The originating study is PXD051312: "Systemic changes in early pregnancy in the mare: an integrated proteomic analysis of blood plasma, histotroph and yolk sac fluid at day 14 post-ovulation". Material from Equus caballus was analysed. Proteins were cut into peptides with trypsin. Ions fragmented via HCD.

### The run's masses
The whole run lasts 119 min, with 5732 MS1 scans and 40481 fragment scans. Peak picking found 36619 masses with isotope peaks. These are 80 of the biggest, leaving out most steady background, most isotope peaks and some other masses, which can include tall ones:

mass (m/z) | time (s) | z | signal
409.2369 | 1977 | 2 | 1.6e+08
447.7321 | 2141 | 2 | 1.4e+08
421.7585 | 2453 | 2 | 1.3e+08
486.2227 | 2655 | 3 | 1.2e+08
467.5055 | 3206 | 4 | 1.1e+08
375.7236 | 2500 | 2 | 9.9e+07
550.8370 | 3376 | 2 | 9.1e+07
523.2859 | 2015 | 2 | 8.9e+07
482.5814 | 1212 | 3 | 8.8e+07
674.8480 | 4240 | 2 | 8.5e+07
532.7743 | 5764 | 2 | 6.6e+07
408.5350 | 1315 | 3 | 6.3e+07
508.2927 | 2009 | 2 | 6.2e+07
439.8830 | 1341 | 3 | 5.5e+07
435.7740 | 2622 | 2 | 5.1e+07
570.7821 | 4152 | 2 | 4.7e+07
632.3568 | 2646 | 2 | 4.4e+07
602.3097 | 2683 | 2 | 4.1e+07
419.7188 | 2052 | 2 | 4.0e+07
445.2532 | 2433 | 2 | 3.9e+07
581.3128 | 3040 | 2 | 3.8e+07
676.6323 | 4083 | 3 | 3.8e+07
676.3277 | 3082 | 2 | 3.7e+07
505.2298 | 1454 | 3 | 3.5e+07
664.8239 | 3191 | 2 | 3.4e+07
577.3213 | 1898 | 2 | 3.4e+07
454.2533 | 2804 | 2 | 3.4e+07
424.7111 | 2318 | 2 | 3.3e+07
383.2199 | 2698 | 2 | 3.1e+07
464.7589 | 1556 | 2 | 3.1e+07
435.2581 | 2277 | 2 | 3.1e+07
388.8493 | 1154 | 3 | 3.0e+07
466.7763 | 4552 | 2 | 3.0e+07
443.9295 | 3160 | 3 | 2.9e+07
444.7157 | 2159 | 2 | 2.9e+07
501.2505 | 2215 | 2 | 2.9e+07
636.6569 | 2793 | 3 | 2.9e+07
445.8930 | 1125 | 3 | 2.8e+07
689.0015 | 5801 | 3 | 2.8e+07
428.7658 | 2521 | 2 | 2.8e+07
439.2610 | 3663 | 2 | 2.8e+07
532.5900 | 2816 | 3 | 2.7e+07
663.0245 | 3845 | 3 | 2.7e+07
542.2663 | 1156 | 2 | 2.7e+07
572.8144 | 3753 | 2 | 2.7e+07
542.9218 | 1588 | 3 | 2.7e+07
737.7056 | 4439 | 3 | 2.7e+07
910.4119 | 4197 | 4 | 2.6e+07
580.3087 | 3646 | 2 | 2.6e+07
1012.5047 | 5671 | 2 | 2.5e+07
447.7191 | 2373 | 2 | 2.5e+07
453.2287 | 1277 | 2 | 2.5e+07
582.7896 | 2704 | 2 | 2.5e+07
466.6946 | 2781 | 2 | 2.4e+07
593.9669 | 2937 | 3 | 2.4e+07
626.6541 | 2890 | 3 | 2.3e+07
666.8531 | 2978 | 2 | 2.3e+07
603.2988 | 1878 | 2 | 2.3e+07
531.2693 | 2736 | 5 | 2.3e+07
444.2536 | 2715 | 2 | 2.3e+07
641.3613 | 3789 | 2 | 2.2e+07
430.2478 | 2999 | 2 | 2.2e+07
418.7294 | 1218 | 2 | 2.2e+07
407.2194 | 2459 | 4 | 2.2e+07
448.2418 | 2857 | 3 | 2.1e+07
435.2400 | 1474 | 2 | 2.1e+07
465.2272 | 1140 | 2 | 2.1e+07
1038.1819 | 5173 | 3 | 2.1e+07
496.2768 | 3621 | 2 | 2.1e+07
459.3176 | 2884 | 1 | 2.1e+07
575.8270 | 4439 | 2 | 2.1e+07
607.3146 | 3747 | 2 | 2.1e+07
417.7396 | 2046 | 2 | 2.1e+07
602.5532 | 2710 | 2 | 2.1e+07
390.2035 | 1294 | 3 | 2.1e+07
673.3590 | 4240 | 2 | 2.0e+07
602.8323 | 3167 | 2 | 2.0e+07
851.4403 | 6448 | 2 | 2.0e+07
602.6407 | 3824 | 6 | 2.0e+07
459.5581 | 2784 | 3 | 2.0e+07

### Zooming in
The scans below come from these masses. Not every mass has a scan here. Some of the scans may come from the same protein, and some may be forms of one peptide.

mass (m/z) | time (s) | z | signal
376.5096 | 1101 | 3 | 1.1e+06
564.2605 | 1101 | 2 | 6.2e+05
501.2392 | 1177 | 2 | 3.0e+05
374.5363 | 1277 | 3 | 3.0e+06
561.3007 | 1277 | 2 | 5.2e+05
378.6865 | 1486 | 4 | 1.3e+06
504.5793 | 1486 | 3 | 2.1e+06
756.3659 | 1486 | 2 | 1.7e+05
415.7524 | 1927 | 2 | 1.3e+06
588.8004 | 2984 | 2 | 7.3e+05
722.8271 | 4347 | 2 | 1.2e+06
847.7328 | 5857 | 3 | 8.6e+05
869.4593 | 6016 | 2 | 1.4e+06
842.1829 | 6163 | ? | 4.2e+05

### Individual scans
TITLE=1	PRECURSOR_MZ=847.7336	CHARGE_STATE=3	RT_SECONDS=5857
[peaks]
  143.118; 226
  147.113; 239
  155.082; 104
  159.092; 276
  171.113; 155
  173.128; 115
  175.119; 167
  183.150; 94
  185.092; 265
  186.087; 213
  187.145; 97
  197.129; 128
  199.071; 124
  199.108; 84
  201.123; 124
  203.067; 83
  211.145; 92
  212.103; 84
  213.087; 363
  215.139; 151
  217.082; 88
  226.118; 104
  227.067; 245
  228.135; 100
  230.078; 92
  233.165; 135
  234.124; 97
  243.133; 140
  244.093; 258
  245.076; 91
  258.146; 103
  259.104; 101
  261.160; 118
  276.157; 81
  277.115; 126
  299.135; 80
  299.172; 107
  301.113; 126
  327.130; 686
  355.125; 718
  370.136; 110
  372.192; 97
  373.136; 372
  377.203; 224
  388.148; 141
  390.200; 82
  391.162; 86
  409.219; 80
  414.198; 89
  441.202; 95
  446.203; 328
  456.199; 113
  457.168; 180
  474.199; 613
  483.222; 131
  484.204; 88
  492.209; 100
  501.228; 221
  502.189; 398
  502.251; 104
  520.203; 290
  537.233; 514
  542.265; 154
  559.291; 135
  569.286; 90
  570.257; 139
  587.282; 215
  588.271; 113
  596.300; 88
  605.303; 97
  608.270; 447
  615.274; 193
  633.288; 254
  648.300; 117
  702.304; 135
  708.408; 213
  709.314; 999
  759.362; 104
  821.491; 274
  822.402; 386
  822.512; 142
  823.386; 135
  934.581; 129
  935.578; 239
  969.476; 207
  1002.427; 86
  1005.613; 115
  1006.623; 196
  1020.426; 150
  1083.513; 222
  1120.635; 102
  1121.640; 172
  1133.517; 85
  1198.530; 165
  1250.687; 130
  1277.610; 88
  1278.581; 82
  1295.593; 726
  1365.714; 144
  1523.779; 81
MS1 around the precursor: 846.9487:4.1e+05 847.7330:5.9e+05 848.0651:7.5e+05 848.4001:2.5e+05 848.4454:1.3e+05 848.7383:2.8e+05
Best match: EDQFLSDGQLLPDNFITAC[Carbamidomethyl]TEK
Confidence: secure, 99%
Other contenders: none in contention
Source protein: S-formylglutathione hydrolase (ESD, F6XS05)
Assigned peaks: y6 = 709.314 | y11 = 1295.593 | b3-H2O = 355.125 | PDN internal = 327.130 | PDNF internal = 474.199 | y4 = 537.233 | y5 = 608.270 | b4-H2O = 502.189 | y7 = 822.402 | b3 = 373.136 | PD internal = 213.087 | ITAC[Carbamidomethyl] internal = 446.203 | b4 = 520.203 | PD-CO internal = 185.092 | DQ internal = 244.093 | b5 = 633.288 | b2-H2O = 227.067 | y1 = 147.113 | y3 = 377.203 | y9 = 1083.513 | PDNFI internal = 587.282 | GQ internal = 186.087 | y8 = 969.476 | b5-H2O = 615.274 | y10 = 1198.530 | y9++ = 542.265 | IT internal = 215.139 | b9 = 1020.426 | SDGQ internal = 388.148 | FL-CO internal = 233.165 | b6-H2O = 702.304 | IT-H2O internal = 197.129 | DGQ internal = 301.113 | LS internal = 201.123 | FL internal = 261.160 | y11++ = 648.300 | LS-CO internal = 173.128 | GQL internal = 299.172 | y2-H2O = 258.146 | a4 = 492.209 | IT-CO internal = 187.145 | LP-CO internal = 183.150 | DN internal = 230.078 | LP internal = 211.145 | b2 = 245.076 | DGQL internal = 414.198 | a2 = 217.082 | DQF internal = 391.162 | b10 = 1133.517 | SD internal = 203.067 | y2 = 276.157

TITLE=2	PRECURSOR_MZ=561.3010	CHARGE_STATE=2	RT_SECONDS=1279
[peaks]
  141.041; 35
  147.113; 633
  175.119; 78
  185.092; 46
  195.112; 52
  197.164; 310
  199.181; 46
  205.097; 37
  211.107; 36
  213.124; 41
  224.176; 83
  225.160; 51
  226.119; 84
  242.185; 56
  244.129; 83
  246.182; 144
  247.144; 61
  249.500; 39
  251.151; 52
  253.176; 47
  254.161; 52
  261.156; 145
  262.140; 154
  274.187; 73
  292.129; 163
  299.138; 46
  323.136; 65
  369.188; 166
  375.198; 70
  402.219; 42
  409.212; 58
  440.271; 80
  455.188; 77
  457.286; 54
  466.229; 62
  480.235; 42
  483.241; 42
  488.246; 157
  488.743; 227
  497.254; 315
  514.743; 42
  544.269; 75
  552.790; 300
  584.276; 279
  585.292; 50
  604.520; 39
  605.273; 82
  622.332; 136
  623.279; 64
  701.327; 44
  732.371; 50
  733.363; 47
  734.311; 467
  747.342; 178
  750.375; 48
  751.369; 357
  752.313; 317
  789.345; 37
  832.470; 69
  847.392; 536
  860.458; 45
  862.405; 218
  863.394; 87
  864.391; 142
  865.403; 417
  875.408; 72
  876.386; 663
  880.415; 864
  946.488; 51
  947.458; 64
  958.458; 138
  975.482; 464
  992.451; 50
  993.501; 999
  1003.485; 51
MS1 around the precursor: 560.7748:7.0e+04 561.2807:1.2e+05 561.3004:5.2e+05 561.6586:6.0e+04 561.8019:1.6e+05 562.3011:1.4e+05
Best match: KLEERGFDK
Confidence: secure, 99%
Other contenders: none in contention
Source protein: Barrier-to-autointegration factor (BANF1, F6YEV8)
Assigned peaks: y8 = 993.501 | y7 = 880.415 | y1 = 147.113 | b8 = 975.482 | y6 = 751.369 | y8++ = 497.254 | p-NH3++ = 552.790 | y8-NH3++ = 488.743 | y7-H2O = 862.405 | b8++ = 488.246 | y2 = 262.140 | b8-NH3 = 958.458 | y5 = 622.332 | y7-NH3 = 863.394 | b2-H2O = 224.176 | y2-H2O = 244.129 | a7 = 832.470 | y4 = 466.229 | y3 = 409.212 | b2 = 242.185 | b2-NH3 = 225.160 | y6-H2O = 733.363 | b7 = 860.458 | b4-NH3 = 483.241 | GF internal = 205.097

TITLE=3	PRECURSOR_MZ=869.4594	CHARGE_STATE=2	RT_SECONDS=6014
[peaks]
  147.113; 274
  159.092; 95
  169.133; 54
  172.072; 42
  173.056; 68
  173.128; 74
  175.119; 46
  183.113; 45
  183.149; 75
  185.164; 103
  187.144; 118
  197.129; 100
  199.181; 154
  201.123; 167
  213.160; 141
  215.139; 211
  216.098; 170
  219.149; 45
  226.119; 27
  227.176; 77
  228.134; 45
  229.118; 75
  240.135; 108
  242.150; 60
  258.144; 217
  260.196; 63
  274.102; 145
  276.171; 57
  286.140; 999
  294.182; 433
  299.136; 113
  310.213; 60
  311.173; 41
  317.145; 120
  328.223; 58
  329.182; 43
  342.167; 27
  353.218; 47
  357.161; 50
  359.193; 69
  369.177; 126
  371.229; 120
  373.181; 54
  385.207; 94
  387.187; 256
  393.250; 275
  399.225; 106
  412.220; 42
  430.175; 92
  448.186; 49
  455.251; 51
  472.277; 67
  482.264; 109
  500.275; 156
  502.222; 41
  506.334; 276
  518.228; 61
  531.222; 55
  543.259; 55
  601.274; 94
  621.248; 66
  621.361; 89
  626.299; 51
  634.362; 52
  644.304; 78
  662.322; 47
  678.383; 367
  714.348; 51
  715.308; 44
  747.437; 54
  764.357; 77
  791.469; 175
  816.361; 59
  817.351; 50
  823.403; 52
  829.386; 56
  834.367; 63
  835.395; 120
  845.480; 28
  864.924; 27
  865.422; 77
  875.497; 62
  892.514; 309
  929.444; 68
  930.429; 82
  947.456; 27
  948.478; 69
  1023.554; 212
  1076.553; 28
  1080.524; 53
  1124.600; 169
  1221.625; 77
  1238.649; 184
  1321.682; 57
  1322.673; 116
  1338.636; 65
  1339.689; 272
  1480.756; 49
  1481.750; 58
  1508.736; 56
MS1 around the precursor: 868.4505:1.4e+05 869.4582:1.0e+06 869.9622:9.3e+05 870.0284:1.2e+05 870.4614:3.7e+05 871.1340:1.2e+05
Best match: GDIITNTMTLGDIVFK
Confidence: secure, 99%
Other contenders: none in contention
Source protein: Fatty acid-binding protein, liver (FABP1, F6UL59)
Assigned peaks: b3 = 286.140 | y2 = 294.182 | y6 = 678.383 | y8 = 892.514 | y4 = 506.334 | y3 = 393.250 | y1 = 147.113 | y12 = 1339.689 | TLGD internal = 387.187 | a3 = 258.144 | y9 = 1023.554 | IT internal = 215.139 | y11 = 1238.649 | y7 = 791.469 | TN internal = 216.098 | y10 = 1124.600 | DI-CO internal = 201.123 | b5 = 500.275 | II-CO internal = 199.181 | IV internal = 213.160 | TNT internal = 317.145 | a4 = 371.229 | IT-CO internal = 187.144 | y12-NH3 = 1322.673 | TNT-H2O internal = 299.136 | b5-H2O = 482.264 | b4 = 399.225 | IV-CO internal = 185.164 | IT-H2O internal = 197.129 | GDIV internal = 385.207 | y5 = 621.361 | b9-NH3 = 930.429 | II internal = 227.176 | y11-NH3 = 1221.625 | DI internal = 229.118 | b9-H2O = 929.444 | b2 = 173.056 | a5 = 472.277 | IIT-H2O internal = 310.213 | IIT internal = 328.223 | y12-H2O = 1321.682 | y2-H2O = 276.171 | TNTM internal = 448.186 | ITN internal = 329.182 | ITN-H2O internal = 311.173 | b9 = 947.456

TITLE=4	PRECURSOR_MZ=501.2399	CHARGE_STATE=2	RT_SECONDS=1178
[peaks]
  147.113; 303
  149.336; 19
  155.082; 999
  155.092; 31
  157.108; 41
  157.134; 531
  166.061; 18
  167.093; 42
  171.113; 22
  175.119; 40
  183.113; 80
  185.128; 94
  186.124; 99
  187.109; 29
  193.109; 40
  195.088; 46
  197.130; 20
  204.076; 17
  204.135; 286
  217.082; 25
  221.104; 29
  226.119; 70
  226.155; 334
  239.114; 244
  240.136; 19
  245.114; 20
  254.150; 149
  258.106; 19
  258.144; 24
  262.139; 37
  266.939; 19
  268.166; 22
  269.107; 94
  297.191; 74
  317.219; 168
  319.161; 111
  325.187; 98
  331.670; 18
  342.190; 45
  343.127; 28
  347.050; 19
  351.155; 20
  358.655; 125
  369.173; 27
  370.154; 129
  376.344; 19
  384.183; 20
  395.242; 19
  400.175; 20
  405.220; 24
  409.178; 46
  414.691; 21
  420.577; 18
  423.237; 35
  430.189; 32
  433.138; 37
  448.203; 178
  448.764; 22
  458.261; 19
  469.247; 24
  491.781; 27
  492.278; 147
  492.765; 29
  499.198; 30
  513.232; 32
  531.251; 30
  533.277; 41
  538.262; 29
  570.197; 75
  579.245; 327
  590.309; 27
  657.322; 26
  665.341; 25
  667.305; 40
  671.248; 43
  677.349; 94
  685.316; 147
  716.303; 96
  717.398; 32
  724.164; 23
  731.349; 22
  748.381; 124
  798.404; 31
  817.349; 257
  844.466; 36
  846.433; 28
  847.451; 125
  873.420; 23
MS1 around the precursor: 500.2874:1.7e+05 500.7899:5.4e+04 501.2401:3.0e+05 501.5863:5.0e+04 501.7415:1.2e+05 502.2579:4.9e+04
Best match: AITHMEGDK
Confidence: secure, 99%
Other contenders: none in contention
Source protein: Fatty acid-binding protein, liver (FABP1, F6UL59)
Assigned peaks: a2 = 157.134 | y5 = 579.245 | y1 = 147.113 | y7 = 817.349 | y4 = 448.203 | THM internal = 370.154 | y6++ = 358.655 | y3 = 319.161 | y6 = 716.303 | b2 = 185.128 | y7++ = 409.178 | y2 = 262.139 | MEGD internal = 433.138 | b4 = 423.237 | y4-H2O = 430.189 | THME internal = 499.198 | b4-H2O = 405.220 | b3-H2O = 268.166 | y2-NH3 = 245.114 | y7-H2O++ = 400.175 | a4 = 395.242

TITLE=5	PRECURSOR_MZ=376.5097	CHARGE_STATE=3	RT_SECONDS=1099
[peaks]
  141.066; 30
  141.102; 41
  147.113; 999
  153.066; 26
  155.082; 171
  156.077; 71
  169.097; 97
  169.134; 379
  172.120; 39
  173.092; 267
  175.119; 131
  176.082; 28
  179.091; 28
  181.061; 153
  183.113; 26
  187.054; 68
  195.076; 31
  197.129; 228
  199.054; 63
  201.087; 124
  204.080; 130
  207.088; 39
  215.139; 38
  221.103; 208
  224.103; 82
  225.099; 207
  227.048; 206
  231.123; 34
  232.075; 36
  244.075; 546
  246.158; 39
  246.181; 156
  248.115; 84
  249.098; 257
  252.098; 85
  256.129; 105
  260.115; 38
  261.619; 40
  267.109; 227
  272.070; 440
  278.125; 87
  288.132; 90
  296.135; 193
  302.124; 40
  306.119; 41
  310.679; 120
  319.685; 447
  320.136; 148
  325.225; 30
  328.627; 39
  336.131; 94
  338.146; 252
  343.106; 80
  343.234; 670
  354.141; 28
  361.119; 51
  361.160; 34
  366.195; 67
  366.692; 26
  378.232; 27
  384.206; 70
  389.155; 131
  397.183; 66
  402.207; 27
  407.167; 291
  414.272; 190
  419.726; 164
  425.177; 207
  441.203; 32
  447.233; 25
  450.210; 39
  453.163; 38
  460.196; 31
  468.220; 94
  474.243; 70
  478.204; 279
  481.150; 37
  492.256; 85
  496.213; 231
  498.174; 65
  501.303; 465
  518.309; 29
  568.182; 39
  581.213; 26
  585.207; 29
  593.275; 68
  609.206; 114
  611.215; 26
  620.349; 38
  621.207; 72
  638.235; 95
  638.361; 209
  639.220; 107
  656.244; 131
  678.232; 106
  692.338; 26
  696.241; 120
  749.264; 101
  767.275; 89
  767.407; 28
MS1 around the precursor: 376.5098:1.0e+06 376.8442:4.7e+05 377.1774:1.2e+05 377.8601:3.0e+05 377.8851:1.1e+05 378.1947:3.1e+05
Best match: EC[Carbamidomethyl]AEHSAPVK
Confidence: secure, 99%
Other contenders: none in contention
Source protein: Sialin (SLC17A5, A0A3Q2HYW1)
Assigned peaks: y1 = 147.113 | y3 = 343.234 | y5 = 501.303 | y6++ = 319.685 | b2-H2O = 272.070 | AEH internal = 338.146 | y6 = 638.361 | AEHS internal = 425.177 | HSA internal = 296.135 | y4 = 414.272 | y8++ = 419.726 | y2 = 246.181 | AEH-H2O internal = 320.136 | y6-H2O++ = 310.679 | b6-H2O = 696.241 | b5-H2O = 609.206 | SAP internal = 256.129 | EHS-H2O internal = 336.131 | b7-H2O = 767.275 | HSA-H2O internal = 278.125 | b3-H2O = 343.106 | y7++ = 384.206 | C[Carbamidomethyl]AEH internal = 498.174 | b3 = 361.119 | y3++ = 172.120 | y6-H2O = 620.349 | y3-H2O = 325.225 | y7 = 767.407 | EHS internal = 354.141

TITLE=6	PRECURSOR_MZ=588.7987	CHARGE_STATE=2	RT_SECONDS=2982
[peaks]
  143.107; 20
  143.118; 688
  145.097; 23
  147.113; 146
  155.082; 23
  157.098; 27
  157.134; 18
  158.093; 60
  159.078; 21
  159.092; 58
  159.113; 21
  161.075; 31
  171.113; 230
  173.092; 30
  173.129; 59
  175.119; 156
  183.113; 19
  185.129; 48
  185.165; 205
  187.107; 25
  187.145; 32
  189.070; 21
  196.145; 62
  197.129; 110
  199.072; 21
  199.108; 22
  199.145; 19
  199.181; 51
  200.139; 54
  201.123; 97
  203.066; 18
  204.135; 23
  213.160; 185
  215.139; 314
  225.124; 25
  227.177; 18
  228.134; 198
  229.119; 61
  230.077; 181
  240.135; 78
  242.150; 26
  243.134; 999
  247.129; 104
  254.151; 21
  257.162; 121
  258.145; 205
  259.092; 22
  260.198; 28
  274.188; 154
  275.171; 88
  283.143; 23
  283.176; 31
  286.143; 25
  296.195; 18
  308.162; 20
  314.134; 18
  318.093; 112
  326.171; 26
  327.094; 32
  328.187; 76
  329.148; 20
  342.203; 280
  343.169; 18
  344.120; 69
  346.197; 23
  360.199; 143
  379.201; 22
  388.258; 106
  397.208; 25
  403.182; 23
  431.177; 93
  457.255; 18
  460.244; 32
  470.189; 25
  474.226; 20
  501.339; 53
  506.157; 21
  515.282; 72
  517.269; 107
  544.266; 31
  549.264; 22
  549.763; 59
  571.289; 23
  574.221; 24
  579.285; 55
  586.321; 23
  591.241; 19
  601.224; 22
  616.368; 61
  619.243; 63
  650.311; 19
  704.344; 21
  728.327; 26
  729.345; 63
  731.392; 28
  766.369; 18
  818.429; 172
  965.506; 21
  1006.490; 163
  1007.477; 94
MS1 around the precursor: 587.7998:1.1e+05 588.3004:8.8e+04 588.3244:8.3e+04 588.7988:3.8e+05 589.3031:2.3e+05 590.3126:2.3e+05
Best match: AVGMSDDLIQK
Confidence: secure, 99%
Other contenders: none in contention
Source protein: Fatty acid-binding protein, liver (FABP1, F6UL59)
Assigned peaks: a2 = 143.118 | DLI internal = 342.203 | b2 = 171.113 | y2-NH3 = 258.145 | b3 = 228.134 | y7 = 818.429 | y9 = 1006.490 | y1 = 147.113 | y2-H2O = 257.162 | SDD internal = 318.093 | y3 = 388.258 | SDDL internal = 431.177 | y2 = 275.171 | y5 = 616.368 | a3 = 200.139 | y4 = 501.339 | y6 = 731.392

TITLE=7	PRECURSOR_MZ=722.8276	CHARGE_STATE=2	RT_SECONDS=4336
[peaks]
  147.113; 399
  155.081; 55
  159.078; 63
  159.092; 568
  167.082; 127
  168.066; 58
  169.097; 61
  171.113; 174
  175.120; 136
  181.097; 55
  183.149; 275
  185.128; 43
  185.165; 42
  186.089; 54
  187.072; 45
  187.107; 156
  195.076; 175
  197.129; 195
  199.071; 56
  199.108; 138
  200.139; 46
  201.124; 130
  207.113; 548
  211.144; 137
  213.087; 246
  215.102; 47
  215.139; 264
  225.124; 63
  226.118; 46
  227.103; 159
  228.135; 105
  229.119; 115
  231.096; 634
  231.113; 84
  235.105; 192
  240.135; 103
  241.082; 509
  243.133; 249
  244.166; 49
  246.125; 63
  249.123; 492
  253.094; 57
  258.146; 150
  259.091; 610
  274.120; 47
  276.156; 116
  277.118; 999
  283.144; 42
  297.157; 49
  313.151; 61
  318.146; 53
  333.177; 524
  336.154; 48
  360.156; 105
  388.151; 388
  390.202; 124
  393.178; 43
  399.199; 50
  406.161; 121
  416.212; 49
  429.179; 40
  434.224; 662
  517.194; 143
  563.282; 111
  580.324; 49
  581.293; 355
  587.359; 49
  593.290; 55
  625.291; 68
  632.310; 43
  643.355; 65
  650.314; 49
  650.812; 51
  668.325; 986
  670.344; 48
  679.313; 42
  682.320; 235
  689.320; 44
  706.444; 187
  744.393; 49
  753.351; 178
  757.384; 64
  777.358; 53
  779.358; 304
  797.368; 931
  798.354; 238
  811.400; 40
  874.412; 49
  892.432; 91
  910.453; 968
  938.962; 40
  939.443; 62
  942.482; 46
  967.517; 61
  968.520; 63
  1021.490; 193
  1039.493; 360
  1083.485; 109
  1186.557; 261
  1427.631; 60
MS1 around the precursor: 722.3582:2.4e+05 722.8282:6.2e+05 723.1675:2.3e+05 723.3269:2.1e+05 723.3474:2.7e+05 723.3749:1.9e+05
Best match: EEFELESFTGEK
Confidence: secure, 99%
Other contenders: none in contention
Source protein: Fatty acid-binding protein, liver (FABP1, F6UL59)
Assigned peaks: EF internal = 277.118 | y6 = 668.325 | y8 = 910.453 | y7 = 797.368 | y4 = 434.224 | a2 = 231.096 | b2 = 259.091 | y3 = 333.177 | b2-H2O = 241.082 | FT internal = 249.123 | y1 = 147.113 | b3-H2O = 388.151 | y9 = 1039.493 | y5 = 581.293 | y7-H2O = 779.358 | EL-CO internal = 215.139 | y10 = 1186.557 | EL internal = 243.133 | y9-H2O = 1021.490 | y2-H2O = 258.146 | b4-H2O = 517.194 | FEL internal = 390.202 | b3 = 406.161 | y2 = 276.156 | y5-H2O = 563.282 | FT-H2O internal = 231.113 | TG internal = 159.078 | EL-H2O internal = 225.124 | SFT-H2O internal = 318.146 | y4-H2O = 416.212 | y6-H2O = 650.314 | SFT internal = 336.154 | GE internal = 187.072 | SFTG internal = 393.178

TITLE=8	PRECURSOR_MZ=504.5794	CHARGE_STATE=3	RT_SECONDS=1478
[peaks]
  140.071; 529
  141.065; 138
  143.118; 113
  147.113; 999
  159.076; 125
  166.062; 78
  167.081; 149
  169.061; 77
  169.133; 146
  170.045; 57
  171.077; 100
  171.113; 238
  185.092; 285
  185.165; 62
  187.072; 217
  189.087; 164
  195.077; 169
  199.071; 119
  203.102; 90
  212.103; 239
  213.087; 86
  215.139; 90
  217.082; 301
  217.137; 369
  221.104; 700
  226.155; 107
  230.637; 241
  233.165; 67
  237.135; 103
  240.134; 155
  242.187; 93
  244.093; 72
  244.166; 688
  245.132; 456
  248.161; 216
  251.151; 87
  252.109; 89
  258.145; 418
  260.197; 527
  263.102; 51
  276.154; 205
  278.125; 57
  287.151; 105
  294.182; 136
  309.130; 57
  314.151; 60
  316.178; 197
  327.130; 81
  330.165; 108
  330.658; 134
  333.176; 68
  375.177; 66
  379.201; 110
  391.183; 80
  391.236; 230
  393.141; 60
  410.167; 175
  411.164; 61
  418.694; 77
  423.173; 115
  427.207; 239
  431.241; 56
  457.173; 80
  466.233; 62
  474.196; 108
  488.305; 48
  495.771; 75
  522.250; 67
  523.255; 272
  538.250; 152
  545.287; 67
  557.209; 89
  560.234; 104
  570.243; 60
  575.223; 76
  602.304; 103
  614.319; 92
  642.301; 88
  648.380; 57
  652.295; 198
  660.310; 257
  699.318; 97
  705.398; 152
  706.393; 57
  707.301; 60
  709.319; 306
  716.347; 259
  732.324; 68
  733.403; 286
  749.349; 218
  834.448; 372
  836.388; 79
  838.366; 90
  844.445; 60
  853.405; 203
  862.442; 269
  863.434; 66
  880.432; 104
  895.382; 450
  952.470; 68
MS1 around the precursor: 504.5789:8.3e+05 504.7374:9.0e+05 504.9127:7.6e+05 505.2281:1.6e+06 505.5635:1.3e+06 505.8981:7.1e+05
Best match: ETSEIVHNGNHFK
Confidence: secure, 99%
Other contenders: none in contention
Source protein: Fatty acid-binding protein, liver (FABP1, F6UL59)
Assigned peaks: y1 = 147.113 | y6 = 716.347 | y7++ = 427.207 | y7 = 853.405 | y2 = 294.182 | y5 = 602.304 | y6-NH3 = 699.318 | a2 = 203.102 | b2-H2O = 213.087 | y7-NH3++ = 418.694 | y8 = 952.470 | y4 = 545.287 | y3 = 431.241

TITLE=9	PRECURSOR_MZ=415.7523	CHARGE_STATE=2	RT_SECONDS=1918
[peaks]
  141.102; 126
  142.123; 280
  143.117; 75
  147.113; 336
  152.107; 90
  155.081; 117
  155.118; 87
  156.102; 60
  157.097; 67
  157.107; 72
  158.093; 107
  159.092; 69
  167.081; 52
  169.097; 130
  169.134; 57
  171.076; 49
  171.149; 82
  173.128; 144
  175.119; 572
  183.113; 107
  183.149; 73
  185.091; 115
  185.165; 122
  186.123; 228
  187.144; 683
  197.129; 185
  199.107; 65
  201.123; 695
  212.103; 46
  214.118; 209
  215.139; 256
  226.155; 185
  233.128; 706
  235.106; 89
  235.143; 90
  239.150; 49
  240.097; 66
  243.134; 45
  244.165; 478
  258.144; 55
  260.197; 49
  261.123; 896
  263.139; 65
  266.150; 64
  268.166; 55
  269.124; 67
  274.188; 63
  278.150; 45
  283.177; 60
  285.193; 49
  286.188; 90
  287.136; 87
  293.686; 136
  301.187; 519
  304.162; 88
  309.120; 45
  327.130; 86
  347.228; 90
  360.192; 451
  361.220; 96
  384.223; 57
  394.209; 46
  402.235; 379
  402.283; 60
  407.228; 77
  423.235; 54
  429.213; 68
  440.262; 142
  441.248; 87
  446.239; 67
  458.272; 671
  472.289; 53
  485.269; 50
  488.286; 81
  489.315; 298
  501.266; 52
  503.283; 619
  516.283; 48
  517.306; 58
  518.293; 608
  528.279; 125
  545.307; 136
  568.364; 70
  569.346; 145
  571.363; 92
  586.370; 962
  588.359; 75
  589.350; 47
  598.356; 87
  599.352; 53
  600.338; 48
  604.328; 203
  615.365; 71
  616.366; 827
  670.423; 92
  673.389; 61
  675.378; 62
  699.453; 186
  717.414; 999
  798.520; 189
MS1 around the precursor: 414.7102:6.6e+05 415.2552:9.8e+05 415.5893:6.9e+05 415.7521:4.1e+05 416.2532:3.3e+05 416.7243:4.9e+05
Best match: ITITTGPK
Confidence: secure, 99%
Other contenders: none in contention
Source protein: Fatty acid-binding protein, liver (FABP1, F6UL59)
Assigned peaks: y7 = 717.414 | y6 = 616.366 | a2 = 187.144 | y5 = 503.283 | y3 = 301.187 | y2 = 244.165 | y4 = 402.235 | y1 = 147.113 | b2 = 215.139 | b2-H2O = 197.129 | y2-H2O = 226.155 | y6-H2O = 598.356 | y3-H2O = 283.177 | y4-H2O = 384.223 | y5-H2O = 485.269

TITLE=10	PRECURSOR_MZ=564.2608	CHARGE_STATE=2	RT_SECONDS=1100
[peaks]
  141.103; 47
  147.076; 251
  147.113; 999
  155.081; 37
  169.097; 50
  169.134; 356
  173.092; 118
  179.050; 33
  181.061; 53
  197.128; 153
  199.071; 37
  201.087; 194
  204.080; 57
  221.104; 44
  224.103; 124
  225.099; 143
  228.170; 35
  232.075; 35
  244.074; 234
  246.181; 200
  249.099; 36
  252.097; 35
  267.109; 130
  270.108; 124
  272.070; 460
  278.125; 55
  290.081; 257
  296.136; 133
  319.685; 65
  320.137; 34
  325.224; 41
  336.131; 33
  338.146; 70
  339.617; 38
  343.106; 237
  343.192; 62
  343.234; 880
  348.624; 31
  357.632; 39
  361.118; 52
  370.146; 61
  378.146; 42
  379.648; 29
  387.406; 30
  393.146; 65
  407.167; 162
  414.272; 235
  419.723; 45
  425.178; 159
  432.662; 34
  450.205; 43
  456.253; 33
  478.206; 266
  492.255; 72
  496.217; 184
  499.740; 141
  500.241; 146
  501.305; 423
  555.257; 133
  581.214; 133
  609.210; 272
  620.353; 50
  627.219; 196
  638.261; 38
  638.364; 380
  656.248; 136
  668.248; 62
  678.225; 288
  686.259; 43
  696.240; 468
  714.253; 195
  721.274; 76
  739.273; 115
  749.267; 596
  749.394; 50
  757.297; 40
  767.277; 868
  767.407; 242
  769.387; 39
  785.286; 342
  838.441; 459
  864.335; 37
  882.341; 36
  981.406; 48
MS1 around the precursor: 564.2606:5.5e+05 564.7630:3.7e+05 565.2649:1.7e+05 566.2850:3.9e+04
Same neutral mass as scan 5, in a different charge state and at about the same time. Shared peaks include scan 5's y2, y3, y4, y5, y6, y6++, y7 and y8++.
Best match: EC[Carbamidomethyl]AEHSAPVK
Confidence: secure, 99%
Other contenders: none in contention
Source protein: Sialin (SLC17A5, A0A3Q2HYW1)
Assigned peaks: y1 = 147.113 | y3 = 343.234 | b7-H2O = 767.277 | b6-H2O = 696.240 | b2-H2O = 272.070 | y8 = 838.441 | y5 = 501.305 | y6 = 638.364 | PV-CO internal = 169.134 | b7 = 785.286 | b5-H2O = 609.210 | b2 = 290.081 | y7 = 767.407 | b3-H2O = 343.106 | y4 = 414.272 | y2 = 246.181 | b5 = 627.219 | b6 = 714.253 | AE internal = 201.087 | AEHS internal = 425.178 | PV internal = 197.128 | y9++ isotope = 500.241 | HS internal = 225.099 | y9++ = 499.740 | p-H2O++ = 555.257 | HSA internal = 296.136 | EH internal = 267.109 | AE-CO internal = 173.092 | AEH internal = 338.146 | b7++ = 393.146 | y6++ = 319.685 | C[Carbamidomethyl]A-CO internal = 204.080 | HSA-H2O internal = 278.125 | b3 = 361.118 | y6-H2O = 620.353 | y7-H2O = 749.394 | AP internal = 169.097 | b9 = 981.406 | AP-CO internal = 141.103 | y8++ = 419.723 | a6 = 686.259 | y3-H2O = 325.224 | a7 = 757.297 | b6++ = 357.632 | b8-H2O = 864.335 | b8 = 882.341 | EH-H2O internal = 249.099 | C[Carbamidomethyl]A internal = 232.075 | y2-H2O = 228.170 | b8-H2O++ = 432.662 | AEH-H2O internal = 320.137 | b6-H2O++ = 348.624

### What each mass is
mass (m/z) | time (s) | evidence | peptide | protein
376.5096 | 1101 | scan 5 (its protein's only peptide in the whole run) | EC[Carbamidomethyl]AEHSAPVK | SLC17A5 (rests on one peptide)
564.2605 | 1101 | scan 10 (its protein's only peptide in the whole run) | EC[Carbamidomethyl]AEHSAPVK | SLC17A5 (rests on one peptide)
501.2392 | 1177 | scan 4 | AITHMEGDK | FABP1
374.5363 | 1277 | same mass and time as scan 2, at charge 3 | KLEERGFDK | BANF1
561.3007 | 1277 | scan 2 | KLEERGFDK | BANF1
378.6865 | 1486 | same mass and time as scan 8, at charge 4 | ETSEIVHNGNHFK | FABP1
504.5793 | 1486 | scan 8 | ETSEIVHNGNHFK | FABP1
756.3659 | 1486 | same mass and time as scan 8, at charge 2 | ETSEIVHNGNHFK | FABP1
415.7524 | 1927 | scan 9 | ITITTGPK | FABP1
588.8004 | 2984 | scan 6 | AVGMSDDLIQK | FABP1
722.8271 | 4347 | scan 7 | EEFELESFTGEK | FABP1
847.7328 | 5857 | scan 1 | EDQFLSDGQLLPDNFITAC[Carbamidomethyl]TEK | ESD
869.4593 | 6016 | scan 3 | GDIITNTMTLGDIVFK | FABP1
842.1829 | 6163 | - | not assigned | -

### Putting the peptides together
- Scans 3, 4, 6, 7, 8 and 9: 6 peptides of Fatty acid-binding protein, liver (FABP1, F6UL59). These scans cover residues 21-31, 37-57, 67-78, 81-89 and 105-120 of its 126 residues.